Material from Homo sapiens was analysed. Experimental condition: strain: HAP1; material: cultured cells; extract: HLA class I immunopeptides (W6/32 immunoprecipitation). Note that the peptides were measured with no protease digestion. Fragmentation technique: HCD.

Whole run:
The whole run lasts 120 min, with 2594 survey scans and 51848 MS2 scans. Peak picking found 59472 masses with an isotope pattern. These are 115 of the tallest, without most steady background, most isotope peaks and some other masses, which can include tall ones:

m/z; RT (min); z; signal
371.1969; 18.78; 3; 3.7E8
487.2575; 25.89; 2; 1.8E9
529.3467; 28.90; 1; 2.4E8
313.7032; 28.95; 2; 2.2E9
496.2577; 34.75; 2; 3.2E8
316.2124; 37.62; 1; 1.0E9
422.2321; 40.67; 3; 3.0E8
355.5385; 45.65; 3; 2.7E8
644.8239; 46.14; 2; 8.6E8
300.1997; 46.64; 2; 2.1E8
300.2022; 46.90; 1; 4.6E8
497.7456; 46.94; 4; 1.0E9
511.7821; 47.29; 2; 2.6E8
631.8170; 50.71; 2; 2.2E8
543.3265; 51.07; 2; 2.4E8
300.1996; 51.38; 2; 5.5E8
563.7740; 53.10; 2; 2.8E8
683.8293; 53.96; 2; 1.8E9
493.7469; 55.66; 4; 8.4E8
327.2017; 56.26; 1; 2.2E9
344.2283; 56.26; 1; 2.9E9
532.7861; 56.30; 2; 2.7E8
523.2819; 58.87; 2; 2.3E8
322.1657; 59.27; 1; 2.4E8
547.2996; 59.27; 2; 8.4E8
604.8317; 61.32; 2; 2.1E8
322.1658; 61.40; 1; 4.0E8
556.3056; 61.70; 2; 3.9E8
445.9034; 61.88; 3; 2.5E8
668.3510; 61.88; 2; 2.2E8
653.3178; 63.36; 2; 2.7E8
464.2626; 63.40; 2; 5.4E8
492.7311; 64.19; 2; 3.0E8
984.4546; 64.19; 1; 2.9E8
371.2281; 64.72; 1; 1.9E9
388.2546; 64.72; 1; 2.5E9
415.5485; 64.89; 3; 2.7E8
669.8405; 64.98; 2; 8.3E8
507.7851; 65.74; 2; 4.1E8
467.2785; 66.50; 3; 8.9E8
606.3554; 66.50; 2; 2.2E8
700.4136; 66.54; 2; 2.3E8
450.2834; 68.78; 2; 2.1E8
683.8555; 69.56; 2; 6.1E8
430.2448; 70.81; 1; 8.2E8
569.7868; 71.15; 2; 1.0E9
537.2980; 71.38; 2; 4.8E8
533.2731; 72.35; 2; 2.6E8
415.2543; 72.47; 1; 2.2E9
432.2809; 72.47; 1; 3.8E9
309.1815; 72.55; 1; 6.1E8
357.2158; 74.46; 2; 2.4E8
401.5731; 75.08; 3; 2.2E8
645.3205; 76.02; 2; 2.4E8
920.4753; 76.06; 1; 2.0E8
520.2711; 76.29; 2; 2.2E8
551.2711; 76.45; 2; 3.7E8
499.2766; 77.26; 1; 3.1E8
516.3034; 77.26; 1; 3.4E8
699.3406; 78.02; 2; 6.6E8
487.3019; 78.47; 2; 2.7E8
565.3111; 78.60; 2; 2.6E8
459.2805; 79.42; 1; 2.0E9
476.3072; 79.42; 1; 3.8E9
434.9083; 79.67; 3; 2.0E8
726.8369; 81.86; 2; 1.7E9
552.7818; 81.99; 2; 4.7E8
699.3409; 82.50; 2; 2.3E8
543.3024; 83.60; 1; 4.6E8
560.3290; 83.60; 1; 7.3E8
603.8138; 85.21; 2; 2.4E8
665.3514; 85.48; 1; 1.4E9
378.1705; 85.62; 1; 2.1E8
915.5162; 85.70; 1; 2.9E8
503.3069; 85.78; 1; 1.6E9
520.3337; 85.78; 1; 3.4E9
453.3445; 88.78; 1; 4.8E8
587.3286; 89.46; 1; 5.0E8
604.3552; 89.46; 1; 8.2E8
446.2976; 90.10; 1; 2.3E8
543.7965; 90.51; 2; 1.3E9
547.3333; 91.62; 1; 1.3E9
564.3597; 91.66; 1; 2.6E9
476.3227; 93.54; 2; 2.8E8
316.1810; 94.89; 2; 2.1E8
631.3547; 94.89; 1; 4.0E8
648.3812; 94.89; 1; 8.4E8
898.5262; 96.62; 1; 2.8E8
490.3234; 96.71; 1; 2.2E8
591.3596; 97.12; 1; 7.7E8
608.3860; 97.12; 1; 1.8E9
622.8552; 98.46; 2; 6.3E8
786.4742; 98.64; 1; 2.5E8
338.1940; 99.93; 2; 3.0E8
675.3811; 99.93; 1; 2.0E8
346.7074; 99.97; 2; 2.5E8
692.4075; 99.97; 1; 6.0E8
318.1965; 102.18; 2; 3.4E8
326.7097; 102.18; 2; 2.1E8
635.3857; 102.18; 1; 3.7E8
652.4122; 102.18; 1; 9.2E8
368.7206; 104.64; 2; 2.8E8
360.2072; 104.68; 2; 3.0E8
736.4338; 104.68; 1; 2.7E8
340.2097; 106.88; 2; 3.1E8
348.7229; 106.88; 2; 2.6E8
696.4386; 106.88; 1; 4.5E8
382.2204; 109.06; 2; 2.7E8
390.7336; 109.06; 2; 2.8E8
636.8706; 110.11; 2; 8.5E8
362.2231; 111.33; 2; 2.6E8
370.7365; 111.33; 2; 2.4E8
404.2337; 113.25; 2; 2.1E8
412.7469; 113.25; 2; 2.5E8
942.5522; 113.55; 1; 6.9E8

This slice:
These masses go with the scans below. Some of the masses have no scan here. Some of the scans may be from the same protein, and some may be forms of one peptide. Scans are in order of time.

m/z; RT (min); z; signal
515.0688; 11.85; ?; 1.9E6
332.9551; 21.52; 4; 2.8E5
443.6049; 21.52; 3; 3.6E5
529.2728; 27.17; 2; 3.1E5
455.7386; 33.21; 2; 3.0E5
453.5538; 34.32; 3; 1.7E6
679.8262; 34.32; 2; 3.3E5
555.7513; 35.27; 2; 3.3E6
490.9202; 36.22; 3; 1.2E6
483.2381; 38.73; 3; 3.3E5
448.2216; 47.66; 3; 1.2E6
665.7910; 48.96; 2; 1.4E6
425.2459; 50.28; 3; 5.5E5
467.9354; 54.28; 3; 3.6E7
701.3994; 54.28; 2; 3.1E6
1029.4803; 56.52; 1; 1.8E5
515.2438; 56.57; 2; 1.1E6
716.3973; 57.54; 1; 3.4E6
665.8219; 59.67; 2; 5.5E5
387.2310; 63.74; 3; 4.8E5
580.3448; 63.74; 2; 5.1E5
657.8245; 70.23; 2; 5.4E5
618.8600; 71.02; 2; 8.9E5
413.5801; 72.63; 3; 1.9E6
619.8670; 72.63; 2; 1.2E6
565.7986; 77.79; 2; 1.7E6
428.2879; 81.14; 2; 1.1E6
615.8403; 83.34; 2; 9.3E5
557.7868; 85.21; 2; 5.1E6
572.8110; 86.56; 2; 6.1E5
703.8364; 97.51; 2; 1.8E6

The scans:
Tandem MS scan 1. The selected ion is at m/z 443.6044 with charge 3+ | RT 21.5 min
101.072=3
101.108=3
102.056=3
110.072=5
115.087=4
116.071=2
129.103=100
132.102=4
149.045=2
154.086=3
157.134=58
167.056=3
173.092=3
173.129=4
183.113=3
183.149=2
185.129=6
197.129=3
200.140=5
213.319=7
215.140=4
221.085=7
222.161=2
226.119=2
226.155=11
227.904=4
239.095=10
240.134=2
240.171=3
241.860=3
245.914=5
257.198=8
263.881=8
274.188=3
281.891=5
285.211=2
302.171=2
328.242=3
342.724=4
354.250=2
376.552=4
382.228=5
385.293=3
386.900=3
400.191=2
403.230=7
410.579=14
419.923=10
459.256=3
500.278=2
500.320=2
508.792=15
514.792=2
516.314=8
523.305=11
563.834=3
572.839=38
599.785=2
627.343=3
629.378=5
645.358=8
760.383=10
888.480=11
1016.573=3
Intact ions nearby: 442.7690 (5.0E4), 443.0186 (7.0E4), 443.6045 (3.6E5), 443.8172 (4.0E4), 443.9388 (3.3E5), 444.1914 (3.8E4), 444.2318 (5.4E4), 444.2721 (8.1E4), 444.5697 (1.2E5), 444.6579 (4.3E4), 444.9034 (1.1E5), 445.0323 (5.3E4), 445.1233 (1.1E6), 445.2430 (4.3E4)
Suggested sequence: AIKKKDELERV, confident, 99%
Protein: Small ribosomal subunit protein uS7 (RPS5, P46782)
Matched peaks: 274.188 is y2, 403.230 is y3, 516.314 is y4, 645.358 is y5, 760.383 is y6, 888.480 is y7, 1016.573 is y8, 508.792 is y8²⁺, 572.839 is y9²⁺, 382.228 is y9³⁺, 629.378 is y10²⁺, 419.923 is y10³⁺, 185.129 is b2, 285.211 is b5²⁺, 342.724 is b6²⁺, 627.343 is y5-H2O, 500.278 is y8-NH3²⁺, 563.834 is y9-H2O²⁺, 157.134 is a2, 385.293 is internal KKK, 500.320 is internal KKKD, 101.108 is immonium K, 102.056 is immonium E

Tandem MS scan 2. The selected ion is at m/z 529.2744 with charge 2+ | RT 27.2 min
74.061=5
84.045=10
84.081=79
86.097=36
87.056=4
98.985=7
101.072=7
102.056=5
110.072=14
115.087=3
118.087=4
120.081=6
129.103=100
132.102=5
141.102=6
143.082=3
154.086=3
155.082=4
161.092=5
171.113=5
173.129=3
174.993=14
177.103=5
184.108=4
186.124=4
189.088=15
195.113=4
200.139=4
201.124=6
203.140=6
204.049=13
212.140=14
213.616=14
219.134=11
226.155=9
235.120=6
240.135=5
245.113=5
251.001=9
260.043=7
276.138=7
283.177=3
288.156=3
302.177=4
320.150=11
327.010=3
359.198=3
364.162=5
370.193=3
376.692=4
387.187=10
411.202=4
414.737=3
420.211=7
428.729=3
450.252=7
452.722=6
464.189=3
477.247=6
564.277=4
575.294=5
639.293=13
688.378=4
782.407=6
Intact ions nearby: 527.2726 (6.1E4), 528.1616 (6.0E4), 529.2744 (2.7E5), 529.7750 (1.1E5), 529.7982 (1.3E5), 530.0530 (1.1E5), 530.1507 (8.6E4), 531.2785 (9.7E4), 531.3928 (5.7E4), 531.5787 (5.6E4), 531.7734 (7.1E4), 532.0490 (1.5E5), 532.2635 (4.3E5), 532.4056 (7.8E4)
Suggested sequence: KM[Oxidation]PEHISTV, confident, 99%
Protein: Cartilage intermediate layer protein 1 (CILP, O75339)
Matched peaks: 118.087 is y1, 219.134 is y2, 782.407 is y7, 276.138 is b2, 639.293 is b5, 320.150 is b5²⁺, 376.692 is b6²⁺, 420.211 is b7²⁺, 201.124 is y2-H2O, 288.156 is y3-H2O, 212.140 is b2-CH4SO, 575.294 is b5-CH4SO, 688.378 is b6-CH4SO, 411.202 is b7-H2O²⁺, 364.162 is internal PEH, 477.247 is internal PEHI, 564.277 is internal PEHIS, 74.061 is immonium T, 84.045 is immonium E-H2O, 84.081 is immonium K-NH3, 86.097 is immonium L/I, 102.056 is immonium E, 110.072 is immonium H

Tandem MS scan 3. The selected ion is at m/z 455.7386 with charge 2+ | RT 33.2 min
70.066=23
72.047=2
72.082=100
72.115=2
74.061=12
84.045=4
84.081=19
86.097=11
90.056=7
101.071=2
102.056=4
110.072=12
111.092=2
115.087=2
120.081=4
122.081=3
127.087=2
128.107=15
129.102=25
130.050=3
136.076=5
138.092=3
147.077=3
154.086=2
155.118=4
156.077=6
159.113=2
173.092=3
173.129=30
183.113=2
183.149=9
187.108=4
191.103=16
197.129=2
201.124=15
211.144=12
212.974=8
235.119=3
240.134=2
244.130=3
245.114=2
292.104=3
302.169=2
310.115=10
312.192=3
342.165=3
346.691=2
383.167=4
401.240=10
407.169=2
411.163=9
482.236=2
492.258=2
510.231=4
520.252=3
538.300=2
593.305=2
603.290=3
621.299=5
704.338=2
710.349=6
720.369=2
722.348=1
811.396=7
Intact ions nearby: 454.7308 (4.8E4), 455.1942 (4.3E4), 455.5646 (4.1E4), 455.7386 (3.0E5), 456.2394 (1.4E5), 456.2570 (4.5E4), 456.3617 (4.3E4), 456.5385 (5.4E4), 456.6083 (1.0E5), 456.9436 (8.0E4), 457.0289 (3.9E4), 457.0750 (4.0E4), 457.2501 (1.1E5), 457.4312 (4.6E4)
Suggested sequence: VTGDHPITA, confident, 99%
Protein: Sodium/potassium-transporting ATPase subunit alpha-1 (ATP1A1, P05023) (or a close relative)
Matched peaks: 90.056 is y1, 191.103 is y2, 401.240 is y4, 538.300 is y5, 710.349 is y7, 811.396 is y8, 201.124 is b2, 510.231 is b5, 720.369 is b7, 173.092 is y2-H2O, 183.113 is b2-H2O, 240.134 is b3-H2O, 173.129 is a2, 482.236 is a5, 183.149 is internal PI-CO, 211.144 is internal PI, 235.119 is internal HP, 310.115 is internal GDH, 312.192 is internal PIT, 407.169 is internal GDHP, 411.163 is internal TGDH, 70.066 is immonium P, 72.082 is immonium V, 74.061 is immonium T, 86.097 is immonium L/I, 110.072 is immonium H

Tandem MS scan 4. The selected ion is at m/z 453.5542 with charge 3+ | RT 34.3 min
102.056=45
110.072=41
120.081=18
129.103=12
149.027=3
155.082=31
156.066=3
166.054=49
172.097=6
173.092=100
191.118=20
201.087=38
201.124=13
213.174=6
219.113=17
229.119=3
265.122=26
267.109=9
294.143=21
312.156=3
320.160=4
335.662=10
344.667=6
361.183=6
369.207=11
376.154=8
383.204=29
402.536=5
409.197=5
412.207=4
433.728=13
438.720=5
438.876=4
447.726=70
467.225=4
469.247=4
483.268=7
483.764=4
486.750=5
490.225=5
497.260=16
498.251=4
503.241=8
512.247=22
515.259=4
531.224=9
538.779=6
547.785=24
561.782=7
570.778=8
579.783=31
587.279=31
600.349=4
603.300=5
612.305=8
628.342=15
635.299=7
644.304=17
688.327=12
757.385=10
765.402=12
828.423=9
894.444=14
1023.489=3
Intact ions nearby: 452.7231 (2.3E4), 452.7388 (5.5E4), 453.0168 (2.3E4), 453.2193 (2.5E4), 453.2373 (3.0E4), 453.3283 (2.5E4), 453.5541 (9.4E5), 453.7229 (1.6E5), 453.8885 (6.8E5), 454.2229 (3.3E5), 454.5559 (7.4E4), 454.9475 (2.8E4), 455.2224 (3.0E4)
Suggested sequence: AEADRTAIHEVM[Oxidation], confident, 98%
Protein: DNA replication licensing factor MCM7 (MCM7, P33993)
Matched peaks: 166.054 is y1, 265.122 is y2, 531.224 is y4, 486.750 is y8²⁺, 579.783 is y10²⁺, 201.087 is b2, 644.304 is b6, 828.423 is b8, 201.124 is y2-CH4SO, 376.154 is y3-H2O, 467.225 is y4-CH4SO, 547.785 is y10-CH4SO²⁺, 570.778 is y10-H2O²⁺, 635.299 is y11-H2O²⁺, 173.092 is a2, 102.056 is immonium E, 110.072 is immonium H

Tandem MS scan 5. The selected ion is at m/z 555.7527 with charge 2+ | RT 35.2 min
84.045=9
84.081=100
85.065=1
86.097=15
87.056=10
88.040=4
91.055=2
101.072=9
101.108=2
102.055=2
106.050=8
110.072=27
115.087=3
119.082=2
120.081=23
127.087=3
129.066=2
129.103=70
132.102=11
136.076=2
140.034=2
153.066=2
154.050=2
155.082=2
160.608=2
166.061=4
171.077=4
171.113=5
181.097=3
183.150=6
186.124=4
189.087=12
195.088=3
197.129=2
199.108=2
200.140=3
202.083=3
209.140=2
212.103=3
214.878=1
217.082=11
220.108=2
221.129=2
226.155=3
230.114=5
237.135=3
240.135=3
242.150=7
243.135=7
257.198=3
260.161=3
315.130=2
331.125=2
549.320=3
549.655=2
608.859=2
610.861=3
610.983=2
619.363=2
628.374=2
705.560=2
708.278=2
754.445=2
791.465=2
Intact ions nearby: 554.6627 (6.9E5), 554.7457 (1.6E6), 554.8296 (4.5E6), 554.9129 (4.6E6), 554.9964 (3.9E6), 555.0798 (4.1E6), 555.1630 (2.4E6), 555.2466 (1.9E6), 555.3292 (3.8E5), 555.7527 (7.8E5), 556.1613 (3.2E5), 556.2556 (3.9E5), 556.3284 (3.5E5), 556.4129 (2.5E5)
Suggested sequence: SENSTSGSTQL, probable, 90%
Protein: F-box-like/WD repeat-containing protein TBL1XR1 (TBL1XR1, Q9BZK7)
Matched peaks: 132.102 is y1, 260.161 is y2, 217.082 is b2, 331.125 is b3, 242.150 is y2-H2O, 243.135 is y2-NH3, 189.087 is a2, 84.045 is immonium E-H2O, 86.097 is immonium L/I, 87.056 is immonium N, 101.072 is immonium Q, 102.055 is immonium E

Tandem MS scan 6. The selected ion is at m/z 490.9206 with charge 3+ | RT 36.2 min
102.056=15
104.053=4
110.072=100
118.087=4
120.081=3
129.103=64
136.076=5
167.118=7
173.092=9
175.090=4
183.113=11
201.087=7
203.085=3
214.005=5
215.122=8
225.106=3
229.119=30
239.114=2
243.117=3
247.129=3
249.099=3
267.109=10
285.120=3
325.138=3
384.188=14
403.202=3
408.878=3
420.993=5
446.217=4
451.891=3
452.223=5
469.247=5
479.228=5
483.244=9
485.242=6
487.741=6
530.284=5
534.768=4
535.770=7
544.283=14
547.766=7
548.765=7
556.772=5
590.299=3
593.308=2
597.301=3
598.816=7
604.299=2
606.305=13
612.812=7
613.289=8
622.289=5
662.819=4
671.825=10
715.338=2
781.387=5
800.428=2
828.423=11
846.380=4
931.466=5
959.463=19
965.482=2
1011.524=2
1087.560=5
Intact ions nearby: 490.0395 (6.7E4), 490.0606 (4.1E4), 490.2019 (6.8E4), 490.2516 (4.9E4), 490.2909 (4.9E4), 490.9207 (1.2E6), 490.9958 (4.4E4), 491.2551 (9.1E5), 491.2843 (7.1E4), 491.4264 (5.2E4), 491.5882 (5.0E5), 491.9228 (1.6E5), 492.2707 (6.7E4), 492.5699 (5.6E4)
Suggested sequence: KMAEADRTAIHEV, confident, 99%
Protein: DNA replication licensing factor MCM7 (MCM7, P33993)
Matched peaks: 118.087 is y1, 247.129 is y2, 384.188 is y3, 1011.524 is y9, 606.305 is y11²⁺, 671.825 is y12²⁺, 452.223 is b8²⁺, 487.741 is b9²⁺, 1087.560 is b10, 544.283 is b10²⁺, 612.812 is b11²⁺, 229.119 is y2-H2O, 597.301 is y11-H2O²⁺, 662.819 is y12-H2O²⁺, 243.117 is b2-NH3, 479.228 is b9-NH3²⁺, 535.770 is b10-NH3²⁺, 604.299 is b11-NH3²⁺, 485.242 is prec-NH3³⁺, 173.092 is internal TA, 175.090 is internal MA-CO, 201.087 is internal AE, 203.085 is internal MA, 239.114 is internal HE-CO, 249.099 is internal HE-H2O, 267.109 is internal HE, 102.056 is immonium E, 104.053 is immonium M, 110.072 is immonium H

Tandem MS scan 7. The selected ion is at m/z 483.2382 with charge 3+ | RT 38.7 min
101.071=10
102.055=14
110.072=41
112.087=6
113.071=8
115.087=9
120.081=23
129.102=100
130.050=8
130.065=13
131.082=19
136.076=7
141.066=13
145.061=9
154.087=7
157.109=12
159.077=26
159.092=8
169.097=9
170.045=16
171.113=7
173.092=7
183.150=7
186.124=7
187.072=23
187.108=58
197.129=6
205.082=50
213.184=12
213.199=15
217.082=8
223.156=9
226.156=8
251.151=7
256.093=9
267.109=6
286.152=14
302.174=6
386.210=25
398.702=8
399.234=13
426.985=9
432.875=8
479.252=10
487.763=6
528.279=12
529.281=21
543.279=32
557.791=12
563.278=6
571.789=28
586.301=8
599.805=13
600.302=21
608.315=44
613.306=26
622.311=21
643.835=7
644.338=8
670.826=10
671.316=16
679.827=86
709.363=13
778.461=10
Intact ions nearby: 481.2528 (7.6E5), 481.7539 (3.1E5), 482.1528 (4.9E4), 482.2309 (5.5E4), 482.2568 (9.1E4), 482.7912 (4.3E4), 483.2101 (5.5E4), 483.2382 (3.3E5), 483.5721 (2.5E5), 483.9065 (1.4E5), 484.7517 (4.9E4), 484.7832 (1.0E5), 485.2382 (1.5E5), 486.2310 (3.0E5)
Suggested sequence: REIESRWQGTDA, confident, 99%
Protein: Suppressor APC domain-containing protein 2 (SAPCD2, Q86UD0)
Matched peaks: 205.082 is y2, 286.152 is b2, 399.234 is b3, 528.279 is b4, 386.210 is b6²⁺, 479.252 is b7²⁺, 543.279 is b8²⁺, 571.789 is b9²⁺, 622.311 is b10²⁺, 679.827 is b11²⁺, 187.072 is y2-H2O, 563.278 is b9-NH3²⁺, 613.306 is b10-H2O²⁺, 670.826 is b11-H2O²⁺, 671.316 is b11-NH3²⁺, 101.071 is immonium Q, 102.055 is immonium E, 112.087 is immonium R-NH3, 159.092 is immonium W

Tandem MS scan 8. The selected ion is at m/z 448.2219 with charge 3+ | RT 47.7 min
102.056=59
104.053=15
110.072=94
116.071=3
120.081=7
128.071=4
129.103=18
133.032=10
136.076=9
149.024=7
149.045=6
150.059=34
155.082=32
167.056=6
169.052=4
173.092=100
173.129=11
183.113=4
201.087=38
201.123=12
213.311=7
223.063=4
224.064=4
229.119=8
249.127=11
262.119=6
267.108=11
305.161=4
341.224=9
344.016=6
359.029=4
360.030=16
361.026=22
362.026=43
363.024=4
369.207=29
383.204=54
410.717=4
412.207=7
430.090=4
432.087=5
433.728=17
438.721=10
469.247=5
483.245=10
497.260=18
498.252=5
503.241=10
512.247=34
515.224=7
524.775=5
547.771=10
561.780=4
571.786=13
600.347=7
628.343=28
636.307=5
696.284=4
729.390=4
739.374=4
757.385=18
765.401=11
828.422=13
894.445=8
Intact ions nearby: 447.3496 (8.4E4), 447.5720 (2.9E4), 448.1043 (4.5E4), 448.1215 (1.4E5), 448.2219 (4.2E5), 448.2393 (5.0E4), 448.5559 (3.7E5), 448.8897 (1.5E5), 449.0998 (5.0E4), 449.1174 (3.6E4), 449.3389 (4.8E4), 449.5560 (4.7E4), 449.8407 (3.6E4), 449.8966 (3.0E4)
Compared with scan 4, this peptide measures about 16.00 Da lighter. Recurring here: scan 4's b2 and b8. Shifted by that mass, divided by the ion's charge: scan 4's y1 to 150.059, y2 to 249.127, y4 to 515.224, y10²⁺ to 571.786.
Suggested sequence: AEADRTAIHEVM, confident, 98%
Protein: DNA replication licensing factor MCM7 (MCM7, P33993)
Matched peaks: 150.059 is y1, 249.127 is y2, 515.224 is y4, 571.786 is y10²⁺, 636.307 is y11²⁺, 201.087 is b2, 828.422 is b8, 483.245 is b9²⁺, 547.771 is b10²⁺, 173.092 is a2, 102.056 is immonium E, 104.053 is immonium M, 110.072 is immonium H

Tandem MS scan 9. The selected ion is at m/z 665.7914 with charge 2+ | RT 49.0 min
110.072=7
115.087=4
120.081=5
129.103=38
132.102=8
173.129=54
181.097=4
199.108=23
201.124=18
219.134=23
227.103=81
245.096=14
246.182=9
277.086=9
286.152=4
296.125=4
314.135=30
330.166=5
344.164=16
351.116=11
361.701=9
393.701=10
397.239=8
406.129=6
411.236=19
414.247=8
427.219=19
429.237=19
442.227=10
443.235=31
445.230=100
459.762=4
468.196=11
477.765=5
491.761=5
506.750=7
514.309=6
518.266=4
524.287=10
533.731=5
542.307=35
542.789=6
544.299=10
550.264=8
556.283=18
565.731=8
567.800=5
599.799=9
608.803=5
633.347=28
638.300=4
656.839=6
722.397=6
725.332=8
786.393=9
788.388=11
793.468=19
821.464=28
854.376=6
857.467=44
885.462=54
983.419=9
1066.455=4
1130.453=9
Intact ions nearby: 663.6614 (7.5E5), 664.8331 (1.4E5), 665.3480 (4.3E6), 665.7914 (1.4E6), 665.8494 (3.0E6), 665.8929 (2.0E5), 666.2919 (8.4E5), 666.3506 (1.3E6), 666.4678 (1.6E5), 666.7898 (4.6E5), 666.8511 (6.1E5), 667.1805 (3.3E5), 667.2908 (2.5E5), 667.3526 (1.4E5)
Suggested sequence: no peptide assigned
Part of the spectrum fits: REKQPM[Oxidation]VPESL/2 at m/z 665.35, with 132.102 is y1, 219.134 is y2, 286.152 is b2, 414.247 is b3, 445.230 is y4, 542.307 is b4, 544.299 is y5, 786.393 is b6, 788.388 is y7, 885.462 is b7

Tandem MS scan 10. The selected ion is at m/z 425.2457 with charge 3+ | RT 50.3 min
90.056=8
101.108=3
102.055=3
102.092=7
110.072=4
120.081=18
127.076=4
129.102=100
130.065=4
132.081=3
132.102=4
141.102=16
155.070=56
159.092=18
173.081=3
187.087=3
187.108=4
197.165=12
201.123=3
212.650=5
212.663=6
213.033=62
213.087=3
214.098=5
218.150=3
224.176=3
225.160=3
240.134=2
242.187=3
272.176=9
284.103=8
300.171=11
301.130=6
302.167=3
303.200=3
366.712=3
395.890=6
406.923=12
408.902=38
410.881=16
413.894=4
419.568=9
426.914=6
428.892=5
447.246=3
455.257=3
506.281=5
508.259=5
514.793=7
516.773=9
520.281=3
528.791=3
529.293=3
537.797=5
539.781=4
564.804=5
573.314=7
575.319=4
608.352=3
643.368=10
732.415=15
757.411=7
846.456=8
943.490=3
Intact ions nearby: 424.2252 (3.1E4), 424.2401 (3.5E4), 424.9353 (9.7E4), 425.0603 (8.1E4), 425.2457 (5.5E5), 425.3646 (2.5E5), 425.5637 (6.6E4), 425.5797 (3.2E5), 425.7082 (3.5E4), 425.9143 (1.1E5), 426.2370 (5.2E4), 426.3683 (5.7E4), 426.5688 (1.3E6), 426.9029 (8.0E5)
Suggested sequence: KLWNPRNFKA, confident, 99%
Protein: Ubiquitin carboxyl-terminal hydrolase 39 (USP39, Q53GS9)
Matched peaks: 90.056 is y1, 218.150 is y2, 240.134 is y4²⁺, 732.415 is y6, 366.712 is y6²⁺, 846.456 is y7, 516.773 is y8²⁺, 573.314 is y9²⁺, 242.187 is b2, 455.257 is b7²⁺, 528.791 is b8²⁺, 201.123 is y2-NH3, 508.259 is y8-NH3²⁺, 564.804 is y9-NH3²⁺, 224.176 is b2-H2O, 225.160 is b2-NH3, 520.281 is b8-NH3²⁺, 101.108 is a1, 419.568 is prec-NH3³⁺, 643.368 is internal PRNFK, 120.081 is immonium F, 159.092 is immonium W, 529.293 is b8²⁺ iso1

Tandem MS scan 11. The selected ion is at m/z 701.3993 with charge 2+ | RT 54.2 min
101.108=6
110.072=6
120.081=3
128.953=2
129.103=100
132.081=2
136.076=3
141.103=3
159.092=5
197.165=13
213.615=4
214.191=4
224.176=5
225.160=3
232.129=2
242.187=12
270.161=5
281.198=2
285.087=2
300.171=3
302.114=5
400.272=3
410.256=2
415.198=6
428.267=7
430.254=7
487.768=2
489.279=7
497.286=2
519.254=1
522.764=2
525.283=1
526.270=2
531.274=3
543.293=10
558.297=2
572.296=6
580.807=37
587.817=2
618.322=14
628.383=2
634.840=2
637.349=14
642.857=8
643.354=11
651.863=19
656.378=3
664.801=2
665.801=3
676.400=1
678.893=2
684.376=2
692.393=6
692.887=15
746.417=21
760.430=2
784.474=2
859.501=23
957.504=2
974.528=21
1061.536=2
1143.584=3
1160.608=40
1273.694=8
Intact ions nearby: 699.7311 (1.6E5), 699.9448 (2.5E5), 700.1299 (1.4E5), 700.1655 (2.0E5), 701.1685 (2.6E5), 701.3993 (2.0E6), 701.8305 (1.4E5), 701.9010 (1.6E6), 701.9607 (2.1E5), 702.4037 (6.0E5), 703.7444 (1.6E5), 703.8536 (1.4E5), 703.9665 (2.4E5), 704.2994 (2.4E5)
Suggested sequence: KIWDLKERTNV, confident, 99%
Protein: Pre-mRNA-processing factor 19 (PRPF19, Q9UMS4)
Matched peaks: 232.129 is y2, 489.279 is y4, 618.322 is y5, 746.417 is y6, 859.501 is y7, 430.254 is y7²⁺, 974.528 is y8, 487.768 is y8²⁺, 1160.608 is y9, 580.807 is y9²⁺, 1273.694 is y10, 637.349 is y10²⁺, 242.187 is b2, 428.267 is b3, 543.293 is b4, 656.378 is b5, 784.474 is b6, 642.857 is b10²⁺, 957.504 is y8-NH3, 1143.584 is y9-NH3, 572.296 is y9-NH3²⁺, 224.176 is b2-H2O, 225.160 is b2-NH3, 410.256 is b3-H2O, 525.283 is b4-H2O, 526.270 is b4-NH3, 101.108 is a1, 214.191 is a2, 400.272 is a3, 628.383 is a5, 692.393 is prec-H2O²⁺, 692.887 is prec-NH3²⁺, 300.171 is internal IW, 302.114 is internal WD, 415.198 is internal IWD, 159.092 is immonium W, 643.354 is b10²⁺ iso1

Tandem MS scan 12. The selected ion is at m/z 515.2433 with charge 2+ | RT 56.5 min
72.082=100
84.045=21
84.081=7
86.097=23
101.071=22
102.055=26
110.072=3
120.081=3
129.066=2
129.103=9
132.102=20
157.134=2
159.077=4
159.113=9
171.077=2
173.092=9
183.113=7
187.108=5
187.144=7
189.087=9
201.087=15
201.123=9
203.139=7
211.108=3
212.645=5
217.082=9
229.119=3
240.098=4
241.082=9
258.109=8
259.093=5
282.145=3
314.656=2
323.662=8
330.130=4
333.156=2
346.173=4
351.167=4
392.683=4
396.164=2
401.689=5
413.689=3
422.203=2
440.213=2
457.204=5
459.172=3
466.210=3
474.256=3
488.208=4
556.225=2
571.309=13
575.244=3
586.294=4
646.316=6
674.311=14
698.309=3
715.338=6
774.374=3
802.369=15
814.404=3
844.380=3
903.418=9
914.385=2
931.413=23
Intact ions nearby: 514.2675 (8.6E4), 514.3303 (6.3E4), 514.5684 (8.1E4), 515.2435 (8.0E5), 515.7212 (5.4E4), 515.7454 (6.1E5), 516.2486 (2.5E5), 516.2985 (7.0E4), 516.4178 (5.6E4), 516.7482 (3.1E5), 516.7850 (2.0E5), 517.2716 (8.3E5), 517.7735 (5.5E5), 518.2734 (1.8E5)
Suggested sequence: AEEEPPSSAL, confident, 99%
Protein: Ubiquitin carboxyl-terminal hydrolase 35 (USP35, Q9P2H5)
Matched peaks: 132.102 is y1, 203.139 is y2, 474.256 is y5, 571.309 is y6, 201.087 is b2, 330.130 is b3, 459.172 is b4, 556.225 is b5, 173.092 is a2, 84.045 is immonium E-H2O, 86.097 is immonium L/I, 102.055 is immonium E

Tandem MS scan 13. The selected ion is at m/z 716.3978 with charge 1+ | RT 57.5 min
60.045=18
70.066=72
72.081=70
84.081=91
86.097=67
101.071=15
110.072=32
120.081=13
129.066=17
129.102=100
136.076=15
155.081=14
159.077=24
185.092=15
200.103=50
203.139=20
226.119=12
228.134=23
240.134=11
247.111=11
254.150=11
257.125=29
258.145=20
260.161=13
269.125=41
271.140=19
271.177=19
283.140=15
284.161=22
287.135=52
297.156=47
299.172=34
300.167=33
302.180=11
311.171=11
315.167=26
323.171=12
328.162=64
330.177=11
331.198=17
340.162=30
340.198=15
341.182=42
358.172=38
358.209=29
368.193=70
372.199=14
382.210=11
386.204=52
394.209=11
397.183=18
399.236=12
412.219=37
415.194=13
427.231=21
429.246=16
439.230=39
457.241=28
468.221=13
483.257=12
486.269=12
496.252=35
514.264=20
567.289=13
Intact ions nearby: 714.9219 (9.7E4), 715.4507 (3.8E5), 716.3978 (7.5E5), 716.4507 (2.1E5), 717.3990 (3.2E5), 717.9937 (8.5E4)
Suggested sequence: SAVQAGAL, possible, 40% or DAKAAGAL, unlikely, 30% or SAGAVAGLA, unlikely, 20%
The fragments do not clearly separate these candidates.
Protein: Cardiomyopathy-associated protein 5 (CMYA5, Q8N3K9), if the peptide is right
Matched peaks (top candidate): 203.139 is y2, 260.161 is y3, 331.198 is y4, 159.077 is b2, 258.145 is b3, 386.204 is b4, 457.241 is b5, 514.264 is b6, 368.193 is b4-H2O, 439.230 is b5-H2O, 496.252 is b6-H2O, 567.289 is b7-H2O, 60.045 is a1, 358.209 is a4, 429.246 is a5, 486.269 is a6, 200.103 is internal AGA, 257.125 is internal QAG, 299.172 is internal AVQ, 328.162 is internal QAGA, 72.081 is immonium V, 86.097 is immonium L/I, 101.071 is immonium Q

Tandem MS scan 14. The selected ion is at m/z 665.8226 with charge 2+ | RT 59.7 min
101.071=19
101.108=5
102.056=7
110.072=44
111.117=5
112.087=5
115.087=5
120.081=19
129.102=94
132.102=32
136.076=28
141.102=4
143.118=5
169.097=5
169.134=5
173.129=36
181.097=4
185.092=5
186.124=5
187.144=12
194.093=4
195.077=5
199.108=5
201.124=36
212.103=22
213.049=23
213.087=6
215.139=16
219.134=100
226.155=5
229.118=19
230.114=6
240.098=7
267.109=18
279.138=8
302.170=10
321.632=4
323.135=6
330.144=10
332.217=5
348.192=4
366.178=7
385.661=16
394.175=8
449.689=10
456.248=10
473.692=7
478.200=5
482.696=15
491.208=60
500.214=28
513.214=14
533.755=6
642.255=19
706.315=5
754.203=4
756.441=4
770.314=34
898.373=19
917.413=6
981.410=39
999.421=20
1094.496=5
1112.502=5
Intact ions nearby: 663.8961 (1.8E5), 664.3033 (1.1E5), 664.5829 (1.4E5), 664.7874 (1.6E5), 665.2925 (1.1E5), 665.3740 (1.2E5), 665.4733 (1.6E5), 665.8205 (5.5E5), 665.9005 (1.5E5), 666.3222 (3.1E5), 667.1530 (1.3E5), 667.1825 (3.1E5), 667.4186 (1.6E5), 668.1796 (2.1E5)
Suggested sequence: HEVM[Oxidation]EQQTLSI, possible, 50% or HEVM[Oxidation]EQQTISI, possible, 50%
Mass alone cannot separate the I and L versions.
Protein: DNA replication licensing factor MCM7 (MCM7, P33993) (or a close relative)
Matched peaks (top candidate): 132.102 is y1, 219.134 is y2, 332.217 is y3, 267.109 is b2, 366.178 is b3, 513.214 is b4, 642.255 is b5, 321.632 is b5²⁺, 770.314 is b6, 385.661 is b6²⁺, 898.373 is b7, 449.689 is b7²⁺, 999.421 is b8, 500.214 is b8²⁺, 1112.502 is b9, 201.124 is y2-H2O, 706.315 is b6-CH4SO, 981.410 is b8-H2O, 491.208 is b8-H2O²⁺, 1094.496 is b9-H2O, 187.144 is internal TL-CO, 212.103 is internal QT-H2O, 215.139 is internal TL, 229.118 is internal EV, 230.114 is internal QT, 302.170 is internal TLS, 101.071 is immonium Q, 102.056 is immonium E, 110.072 is immonium H

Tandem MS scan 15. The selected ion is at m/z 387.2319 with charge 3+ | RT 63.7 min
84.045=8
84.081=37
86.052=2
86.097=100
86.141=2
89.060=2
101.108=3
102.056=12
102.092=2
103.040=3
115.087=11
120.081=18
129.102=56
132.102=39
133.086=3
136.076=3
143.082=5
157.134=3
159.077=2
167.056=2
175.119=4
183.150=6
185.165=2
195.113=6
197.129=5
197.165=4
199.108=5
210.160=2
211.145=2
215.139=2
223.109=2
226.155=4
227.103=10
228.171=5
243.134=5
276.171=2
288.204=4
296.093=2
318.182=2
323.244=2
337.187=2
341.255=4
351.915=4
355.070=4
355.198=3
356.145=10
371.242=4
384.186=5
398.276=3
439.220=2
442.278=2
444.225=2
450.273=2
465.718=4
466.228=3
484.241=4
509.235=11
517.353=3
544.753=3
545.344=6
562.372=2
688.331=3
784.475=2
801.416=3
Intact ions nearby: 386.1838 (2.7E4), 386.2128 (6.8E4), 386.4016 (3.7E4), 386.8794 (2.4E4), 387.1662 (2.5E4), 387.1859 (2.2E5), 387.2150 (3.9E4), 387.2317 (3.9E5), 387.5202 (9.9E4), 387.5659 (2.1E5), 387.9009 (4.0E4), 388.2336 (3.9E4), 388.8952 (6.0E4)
Suggested sequence: KVIGFKPEEI, confident, 99%
Protein: Unconventional myosin-Id (MYO1D, O94832)
Matched peaks: 132.102 is y1, 228.171 is b2, 341.255 is b3, 398.276 is b4, 545.344 is b5, 450.273 is b8²⁺, 243.134 is y2-H2O, 801.416 is y7-H2O, 210.160 is b2-H2O, 211.145 is b2-NH3, 323.244 is b3-H2O, 101.108 is a1, 517.353 is a5, 199.108 is internal PE-CO, 226.155 is internal KP, 227.103 is internal PE, 276.171 is internal FK, 318.182 is internal IGF, 337.187 is internal KPE-H2O, 355.198 is internal KPE, 356.145 is internal PEE, 484.241 is internal KPEE, 84.045 is immonium E-H2O, 84.081 is immonium K-NH3, 86.097 is immonium L/I, 102.056 is immonium E, 120.081 is immonium F

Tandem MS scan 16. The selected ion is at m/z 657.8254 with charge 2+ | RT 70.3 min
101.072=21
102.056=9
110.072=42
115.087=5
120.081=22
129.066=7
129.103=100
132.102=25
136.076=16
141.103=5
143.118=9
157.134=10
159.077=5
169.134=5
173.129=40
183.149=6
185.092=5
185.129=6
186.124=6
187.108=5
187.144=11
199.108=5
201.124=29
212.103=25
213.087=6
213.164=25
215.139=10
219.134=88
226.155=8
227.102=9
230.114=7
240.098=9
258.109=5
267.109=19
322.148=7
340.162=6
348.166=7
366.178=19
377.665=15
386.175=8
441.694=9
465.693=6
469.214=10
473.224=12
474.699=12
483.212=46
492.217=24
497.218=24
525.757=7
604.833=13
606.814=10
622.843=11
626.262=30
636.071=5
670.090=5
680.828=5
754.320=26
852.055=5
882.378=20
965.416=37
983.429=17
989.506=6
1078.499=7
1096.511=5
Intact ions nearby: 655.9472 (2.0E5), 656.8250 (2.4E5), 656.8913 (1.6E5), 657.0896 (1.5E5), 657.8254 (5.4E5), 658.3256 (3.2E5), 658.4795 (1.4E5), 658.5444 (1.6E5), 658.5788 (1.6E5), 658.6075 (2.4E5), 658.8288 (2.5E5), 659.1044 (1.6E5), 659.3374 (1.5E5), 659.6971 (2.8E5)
Suggested sequence: HEVMEQQTLSI, possible, 50% or HEVMEQQTISI, possible, 50%
Mass alone cannot separate the I and L versions.
Protein: DNA replication licensing factor MCM7 (MCM7, P33993) (or a close relative)
Matched peaks (top candidate): 132.102 is y1, 219.134 is y2, 267.109 is b2, 366.178 is b3, 497.218 is b4, 626.262 is b5, 754.320 is b6, 377.665 is b6²⁺, 882.378 is b7, 441.694 is b7²⁺, 983.429 is b8, 492.217 is b8²⁺, 1096.511 is b9, 201.124 is y2-H2O, 348.166 is b3-H2O, 965.416 is b8-H2O, 483.212 is b8-H2O²⁺, 1078.499 is b9-H2O, 187.144 is internal TL-CO, 212.103 is internal QT-H2O, 215.139 is internal TL, 230.114 is internal QT, 240.098 is internal EQ-H2O, 258.109 is internal EQ, 101.072 is immonium Q, 102.056 is immonium E, 110.072 is immonium H

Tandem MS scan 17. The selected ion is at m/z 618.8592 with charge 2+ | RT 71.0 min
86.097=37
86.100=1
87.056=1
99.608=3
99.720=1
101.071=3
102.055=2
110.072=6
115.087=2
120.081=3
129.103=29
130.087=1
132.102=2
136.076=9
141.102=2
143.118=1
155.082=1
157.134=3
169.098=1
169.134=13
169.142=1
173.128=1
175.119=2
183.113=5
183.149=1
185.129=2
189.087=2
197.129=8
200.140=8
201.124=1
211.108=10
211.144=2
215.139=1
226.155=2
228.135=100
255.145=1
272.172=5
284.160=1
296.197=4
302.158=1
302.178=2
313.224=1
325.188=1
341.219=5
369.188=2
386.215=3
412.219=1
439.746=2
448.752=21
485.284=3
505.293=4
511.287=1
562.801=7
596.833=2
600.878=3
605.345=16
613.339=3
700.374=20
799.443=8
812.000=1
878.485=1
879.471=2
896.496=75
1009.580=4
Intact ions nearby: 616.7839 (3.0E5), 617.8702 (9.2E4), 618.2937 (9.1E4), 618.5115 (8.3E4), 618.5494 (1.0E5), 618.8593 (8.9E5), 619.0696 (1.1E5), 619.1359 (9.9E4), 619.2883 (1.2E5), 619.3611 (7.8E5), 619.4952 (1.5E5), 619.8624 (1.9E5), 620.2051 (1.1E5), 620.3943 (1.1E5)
Suggested sequence: LNIPVSQVNPR, confident, 99%
Protein: Sodium/potassium-transporting ATPase subunit alpha-1 (ATP1A1, P05023) (or a close relative)
Matched peaks: 175.119 is y1, 272.172 is y2, 386.215 is y3, 485.284 is y4, 613.339 is y5, 700.374 is y6, 799.443 is y7, 896.496 is y8, 448.752 is y8²⁺, 1009.580 is y9, 505.293 is y9²⁺, 228.135 is b2, 341.219 is b3, 255.145 is y2-NH3, 369.188 is y3-NH3, 878.485 is y8-H2O, 879.471 is y8-NH3, 439.746 is y8-H2O²⁺, 211.108 is b2-NH3, 200.140 is a2, 313.224 is a3, 169.134 is internal PV-CO, 183.149 is internal IP-CO, 197.129 is internal PV, 211.144 is internal IP, 284.160 is internal PVS, 325.188 is internal NIP, 412.219 is internal PVSQ, 511.287 is internal PVSQV, 86.097 is immonium L/I, 87.056 is immonium N, 101.071 is immonium Q

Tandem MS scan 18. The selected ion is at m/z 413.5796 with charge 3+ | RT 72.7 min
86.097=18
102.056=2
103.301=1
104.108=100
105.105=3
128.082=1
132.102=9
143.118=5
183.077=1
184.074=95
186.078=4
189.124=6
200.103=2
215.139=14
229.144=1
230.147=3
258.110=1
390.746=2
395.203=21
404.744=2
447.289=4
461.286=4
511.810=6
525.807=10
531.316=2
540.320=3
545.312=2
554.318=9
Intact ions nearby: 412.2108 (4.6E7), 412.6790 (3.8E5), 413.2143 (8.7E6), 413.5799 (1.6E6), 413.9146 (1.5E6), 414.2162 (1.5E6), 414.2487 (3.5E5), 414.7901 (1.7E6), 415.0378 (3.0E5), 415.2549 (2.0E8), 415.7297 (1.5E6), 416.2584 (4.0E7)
Suggested sequence: RELPRGVLEGL, probable, 90%
Protein: Suppressor APC domain-containing protein 2 (SAPCD2, Q86UD0)
Matched peaks: 132.102 is y1, 189.124 is y2, 404.744 is b7²⁺, 461.286 is b8²⁺, 525.807 is b9²⁺, 554.318 is b10²⁺, 545.312 is b10-H2O²⁺, 86.097 is immonium L/I, 102.056 is immonium E

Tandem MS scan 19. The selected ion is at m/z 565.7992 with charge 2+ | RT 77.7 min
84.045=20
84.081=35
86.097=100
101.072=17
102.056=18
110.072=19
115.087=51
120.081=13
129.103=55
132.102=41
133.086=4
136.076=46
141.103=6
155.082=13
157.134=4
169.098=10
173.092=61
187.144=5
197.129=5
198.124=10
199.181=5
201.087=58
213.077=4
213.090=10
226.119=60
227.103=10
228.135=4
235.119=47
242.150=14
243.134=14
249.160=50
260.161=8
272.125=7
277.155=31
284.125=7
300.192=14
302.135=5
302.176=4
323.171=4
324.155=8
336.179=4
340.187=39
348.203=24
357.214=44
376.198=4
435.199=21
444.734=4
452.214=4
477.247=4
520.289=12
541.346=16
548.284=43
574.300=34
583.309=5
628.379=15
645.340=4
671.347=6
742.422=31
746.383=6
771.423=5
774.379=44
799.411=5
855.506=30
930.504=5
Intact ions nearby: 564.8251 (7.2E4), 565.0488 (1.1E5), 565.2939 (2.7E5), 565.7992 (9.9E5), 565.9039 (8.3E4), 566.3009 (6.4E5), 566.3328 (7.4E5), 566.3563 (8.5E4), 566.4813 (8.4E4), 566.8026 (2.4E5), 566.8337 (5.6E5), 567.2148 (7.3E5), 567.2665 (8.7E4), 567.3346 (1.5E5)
Suggested sequence: AEPHLPEPQL, confident, 99%
Protein: Codanin-1 (CDAN1, Q8IWY9)
Matched peaks: 132.102 is y1, 260.161 is y2, 357.214 is y3, 583.309 is y5, 930.504 is y8, 201.087 is b2, 435.199 is b4, 548.284 is b5, 645.340 is b6, 323.171 is b6²⁺, 774.379 is b7, 242.150 is y2-H2O, 243.134 is y2-NH3, 340.187 is y3-NH3, 173.092 is a2, 520.289 is a5, 746.383 is a7, 324.155 is internal PEP, 348.203 is internal PHL, 452.214 is internal PEPQ, 477.247 is internal EPHL, 574.300 is internal PHLPE, 84.045 is immonium E-H2O, 86.097 is immonium L/I, 101.072 is immonium Q, 102.056 is immonium E, 110.072 is immonium H

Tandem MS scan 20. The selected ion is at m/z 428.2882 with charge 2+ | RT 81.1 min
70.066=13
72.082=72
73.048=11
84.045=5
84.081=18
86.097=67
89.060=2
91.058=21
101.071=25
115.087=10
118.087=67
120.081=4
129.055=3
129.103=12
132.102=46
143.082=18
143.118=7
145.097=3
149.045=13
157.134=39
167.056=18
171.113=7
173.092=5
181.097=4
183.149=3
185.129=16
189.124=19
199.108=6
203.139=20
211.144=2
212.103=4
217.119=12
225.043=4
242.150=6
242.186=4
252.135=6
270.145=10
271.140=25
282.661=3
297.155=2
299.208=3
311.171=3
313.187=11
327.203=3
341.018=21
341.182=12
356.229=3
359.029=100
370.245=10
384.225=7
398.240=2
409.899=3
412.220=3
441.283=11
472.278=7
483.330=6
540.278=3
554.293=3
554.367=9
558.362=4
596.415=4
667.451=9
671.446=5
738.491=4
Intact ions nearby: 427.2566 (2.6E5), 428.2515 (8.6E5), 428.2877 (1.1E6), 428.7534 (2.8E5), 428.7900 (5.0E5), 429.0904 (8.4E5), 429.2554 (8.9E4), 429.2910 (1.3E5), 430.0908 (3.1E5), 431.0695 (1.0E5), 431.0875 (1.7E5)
Suggested sequence: ALLKGLAAV, confident, 99%
Protein: Ubiquitin carboxyl-terminal hydrolase 35 (USP35, Q9P2H5) (or a close relative)
Matched peaks: 118.087 is y1, 189.124 is y2, 558.362 is y6, 671.446 is y7, 185.129 is b2, 483.330 is b5, 596.415 is b6, 667.451 is b7, 738.491 is b8, 171.113 is y2-H2O, 242.150 is y3-H2O, 157.134 is a2, 299.208 is internal LKG, 313.187 is internal GLAA, 370.245 is internal KGLA, 72.082 is immonium V, 84.081 is immonium K-NH3, 86.097 is immonium L/I

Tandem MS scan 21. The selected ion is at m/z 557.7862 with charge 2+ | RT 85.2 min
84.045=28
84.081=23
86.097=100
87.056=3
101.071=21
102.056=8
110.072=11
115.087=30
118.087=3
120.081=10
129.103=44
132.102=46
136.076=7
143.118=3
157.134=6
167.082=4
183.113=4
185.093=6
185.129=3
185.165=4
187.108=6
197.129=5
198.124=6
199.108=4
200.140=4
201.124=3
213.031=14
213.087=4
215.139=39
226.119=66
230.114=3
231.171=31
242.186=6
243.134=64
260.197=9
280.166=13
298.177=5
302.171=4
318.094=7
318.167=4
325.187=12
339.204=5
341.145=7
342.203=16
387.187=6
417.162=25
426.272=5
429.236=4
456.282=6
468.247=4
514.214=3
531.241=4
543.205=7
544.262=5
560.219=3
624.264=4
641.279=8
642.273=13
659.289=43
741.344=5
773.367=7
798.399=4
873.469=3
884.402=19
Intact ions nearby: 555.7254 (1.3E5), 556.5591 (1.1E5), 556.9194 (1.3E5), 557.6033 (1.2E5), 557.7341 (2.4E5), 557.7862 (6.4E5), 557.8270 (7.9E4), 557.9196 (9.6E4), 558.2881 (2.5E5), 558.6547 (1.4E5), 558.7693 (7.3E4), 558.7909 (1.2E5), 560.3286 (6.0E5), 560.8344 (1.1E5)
Suggested sequence: LEVSDDPQVL, confident, 99%
Protein: V-type proton ATPase subunit H (ATP6V1H, Q9UI12)
Matched peaks: 132.102 is y1, 231.171 is y2, 456.282 is y4, 773.367 is y7, 243.134 is b2, 342.203 is b3, 429.236 is b4, 544.262 is b5, 659.289 is b6, 884.402 is b8, 641.279 is b6-H2O, 215.139 is a2, 185.093 is internal DP-CO, 187.108 is internal VS, 198.124 is internal PQ-CO, 213.087 is internal DP, 226.119 is internal PQ, 318.094 is internal SDD, 325.187 is internal PQV, 341.145 is internal DPQ, 417.162 is internal VSDD, 84.045 is immonium E-H2O, 86.097 is immonium L/I, 101.071 is immonium Q, 102.056 is immonium E

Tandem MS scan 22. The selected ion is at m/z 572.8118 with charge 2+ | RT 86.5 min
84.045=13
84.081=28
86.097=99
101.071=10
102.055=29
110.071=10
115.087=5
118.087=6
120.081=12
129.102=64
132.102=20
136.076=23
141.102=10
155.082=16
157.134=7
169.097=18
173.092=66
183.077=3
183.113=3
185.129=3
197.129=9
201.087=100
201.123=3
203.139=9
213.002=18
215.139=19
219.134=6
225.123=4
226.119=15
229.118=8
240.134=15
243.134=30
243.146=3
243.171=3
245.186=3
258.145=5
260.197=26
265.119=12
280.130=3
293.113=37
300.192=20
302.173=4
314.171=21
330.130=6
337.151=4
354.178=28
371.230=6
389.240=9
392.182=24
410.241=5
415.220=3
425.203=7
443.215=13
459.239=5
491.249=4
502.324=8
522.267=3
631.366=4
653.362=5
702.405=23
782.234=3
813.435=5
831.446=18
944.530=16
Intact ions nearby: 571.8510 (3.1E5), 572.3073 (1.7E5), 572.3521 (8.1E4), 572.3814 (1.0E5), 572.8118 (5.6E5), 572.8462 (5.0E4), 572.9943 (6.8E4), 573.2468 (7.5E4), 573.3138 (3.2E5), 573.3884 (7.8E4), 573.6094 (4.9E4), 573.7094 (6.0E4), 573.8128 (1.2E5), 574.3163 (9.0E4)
Suggested sequence: AELEAELEKL, confident, 99%
Protein: Charged multivesicular body protein 7 (CHMP7, Q8WUX9)
Matched peaks: 132.102 is y1, 260.197 is y2, 389.240 is y3, 502.324 is y4, 631.366 is y5, 702.405 is y6, 831.446 is y7, 944.530 is y8, 201.087 is b2, 314.171 is b3, 443.215 is b4, 243.171 is y2-NH3, 371.230 is y3-H2O, 813.435 is y7-H2O, 183.077 is b2-H2O, 425.203 is b4-H2O, 173.092 is a2, 415.220 is a4, 215.139 is internal EL-CO, 225.123 is internal EL-H2O, 240.134 is internal EK-H2O, 243.134 is internal EL, 258.145 is internal EK, 330.130 is internal EAE, 84.045 is immonium E-H2O, 84.081 is immonium K-NH3, 86.097 is immonium L/I, 102.055 is immonium E

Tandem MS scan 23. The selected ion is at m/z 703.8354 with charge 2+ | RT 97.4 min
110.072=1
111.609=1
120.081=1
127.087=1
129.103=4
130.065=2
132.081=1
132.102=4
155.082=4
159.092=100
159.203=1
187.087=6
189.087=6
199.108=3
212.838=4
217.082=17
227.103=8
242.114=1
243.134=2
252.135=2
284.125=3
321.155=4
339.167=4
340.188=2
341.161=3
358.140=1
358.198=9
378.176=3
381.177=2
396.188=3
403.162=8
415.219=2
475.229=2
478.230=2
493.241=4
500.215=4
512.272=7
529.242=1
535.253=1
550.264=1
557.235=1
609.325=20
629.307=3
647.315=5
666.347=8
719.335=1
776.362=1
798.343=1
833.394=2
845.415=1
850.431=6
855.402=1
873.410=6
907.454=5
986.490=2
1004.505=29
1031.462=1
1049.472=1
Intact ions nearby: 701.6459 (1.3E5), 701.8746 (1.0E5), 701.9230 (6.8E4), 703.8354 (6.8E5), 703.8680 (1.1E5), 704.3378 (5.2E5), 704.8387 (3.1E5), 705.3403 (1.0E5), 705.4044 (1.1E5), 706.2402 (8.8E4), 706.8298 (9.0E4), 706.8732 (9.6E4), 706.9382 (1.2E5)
Suggested sequence: SEWPGPSGPPGPEL, confident, 99%
Protein: PIDD1 alternative open reading frame protein (PIDD1, C0HMD6)
Matched peaks: 132.102 is y1, 358.198 is y3, 415.219 is y4, 512.272 is y5, 609.325 is y6, 666.347 is y7, 850.431 is y9, 907.454 is y10, 1004.505 is y11, 217.082 is b2, 403.162 is b3, 500.215 is b4, 557.235 is b5, 798.343 is b8, 1049.472 is b11, 243.134 is y2-H2O, 340.188 is y3-H2O, 986.490 is y11-H2O, 1031.462 is b11-H2O, 189.087 is a2, 529.242 is a5, 127.087 is internal PG-CO, 155.082 is internal PG, 199.108 is internal PE-CO, 227.103 is internal PE, 242.114 is internal GPS, 252.135 is internal PGP, 284.125 is internal GPE, 339.167 is internal PGPS, 341.161 is internal WPG, 381.177 is internal PGPE, 396.188 is internal PGPSG, 478.230 is internal PPGPE, 493.241 is internal PGPSGP, 159.092 is immonium W

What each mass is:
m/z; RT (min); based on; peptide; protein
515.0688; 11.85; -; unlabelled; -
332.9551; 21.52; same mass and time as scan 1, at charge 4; AIKKKDELERV; RPS5
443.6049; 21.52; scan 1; AIKKKDELERV; RPS5
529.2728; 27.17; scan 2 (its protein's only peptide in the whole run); KM[Oxidation]PEHISTV; CILP (rests on one peptide)
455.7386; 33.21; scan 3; VTGDHPITA; ATP1A1 (or a close relative)
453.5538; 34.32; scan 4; AEADRTAIHEVM[Oxidation]; MCM7
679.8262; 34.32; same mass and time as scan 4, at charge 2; AEADRTAIHEVM[Oxidation]; MCM7
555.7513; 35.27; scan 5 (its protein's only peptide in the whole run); SENSTSGSTQL; TBL1XR1 (rests on one peptide)
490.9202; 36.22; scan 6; KMAEADRTAIHEV; MCM7
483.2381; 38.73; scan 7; REIESRWQGTDA; SAPCD2
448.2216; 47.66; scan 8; AEADRTAIHEVM; MCM7
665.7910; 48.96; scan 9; unlabelled; -
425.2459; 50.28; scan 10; KLWNPRNFKA; USP39
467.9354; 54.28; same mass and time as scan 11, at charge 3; KIWDLKERTNV; PRPF19
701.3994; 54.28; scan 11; KIWDLKERTNV; PRPF19
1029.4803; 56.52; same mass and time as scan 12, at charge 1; AEEEPPSSAL; USP35
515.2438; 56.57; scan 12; AEEEPPSSAL; USP35
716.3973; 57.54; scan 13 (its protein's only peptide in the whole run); SAVQAGAL (only a guess); CMYA5, if the peptide is right (rests on one peptide)
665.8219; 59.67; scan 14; HEVM[Oxidation]EQQTLSI (I or L uncertain); MCM7 (or a close relative)
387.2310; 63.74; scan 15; KVIGFKPEEI; MYO1D
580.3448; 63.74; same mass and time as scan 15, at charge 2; KVIGFKPEEI; MYO1D
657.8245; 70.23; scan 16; HEVMEQQTLSI (I or L uncertain); MCM7 (or a close relative)
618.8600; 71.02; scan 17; LNIPVSQVNPR; ATP1A1 (or a close relative)
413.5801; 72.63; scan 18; RELPRGVLEGL; SAPCD2
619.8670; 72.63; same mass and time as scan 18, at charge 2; RELPRGVLEGL; SAPCD2
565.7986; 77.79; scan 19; AEPHLPEPQL; CDAN1
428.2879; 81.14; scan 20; ALLKGLAAV; USP35 (or a close relative)
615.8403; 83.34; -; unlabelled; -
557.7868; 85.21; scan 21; LEVSDDPQVL; ATP6V1H
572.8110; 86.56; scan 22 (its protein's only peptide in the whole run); AELEAELEKL; CHMP7 (rests on one peptide)
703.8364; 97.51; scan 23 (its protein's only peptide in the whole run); SEWPGPSGPPGPEL; PIDD1 (rests on one peptide)

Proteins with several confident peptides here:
- Scans 3 and 17: 2 peptides of Sodium/potassium-transporting ATPase subunit alpha-1 (ATP1A1, P05023). These scans cover residues 616-624 and 648-658 of its 1023 residues. Each could also come from a close relative.
- Scans 4, 6, 8, 14 and 16: 3 peptides of DNA replication licensing factor MCM7 (MCM7, P33993). These scans cover residues 449-469 of its 719 residues. 1 of the peptides could also come from a close relative.
- Scans 7 and 18: 2 peptides of Suppressor APC domain-containing protein 2 (SAPCD2, Q86UD0). These scans cover residues 50-72 of its 394 residues.
- Scans 12 and 20: 2 peptides of Ubiquitin carboxyl-terminal hydrolase 35 (USP35, Q9P2H5). These scans cover residues 224-233 and 288-296 of its 1018 residues. 1 of the peptides could also come from a close relative.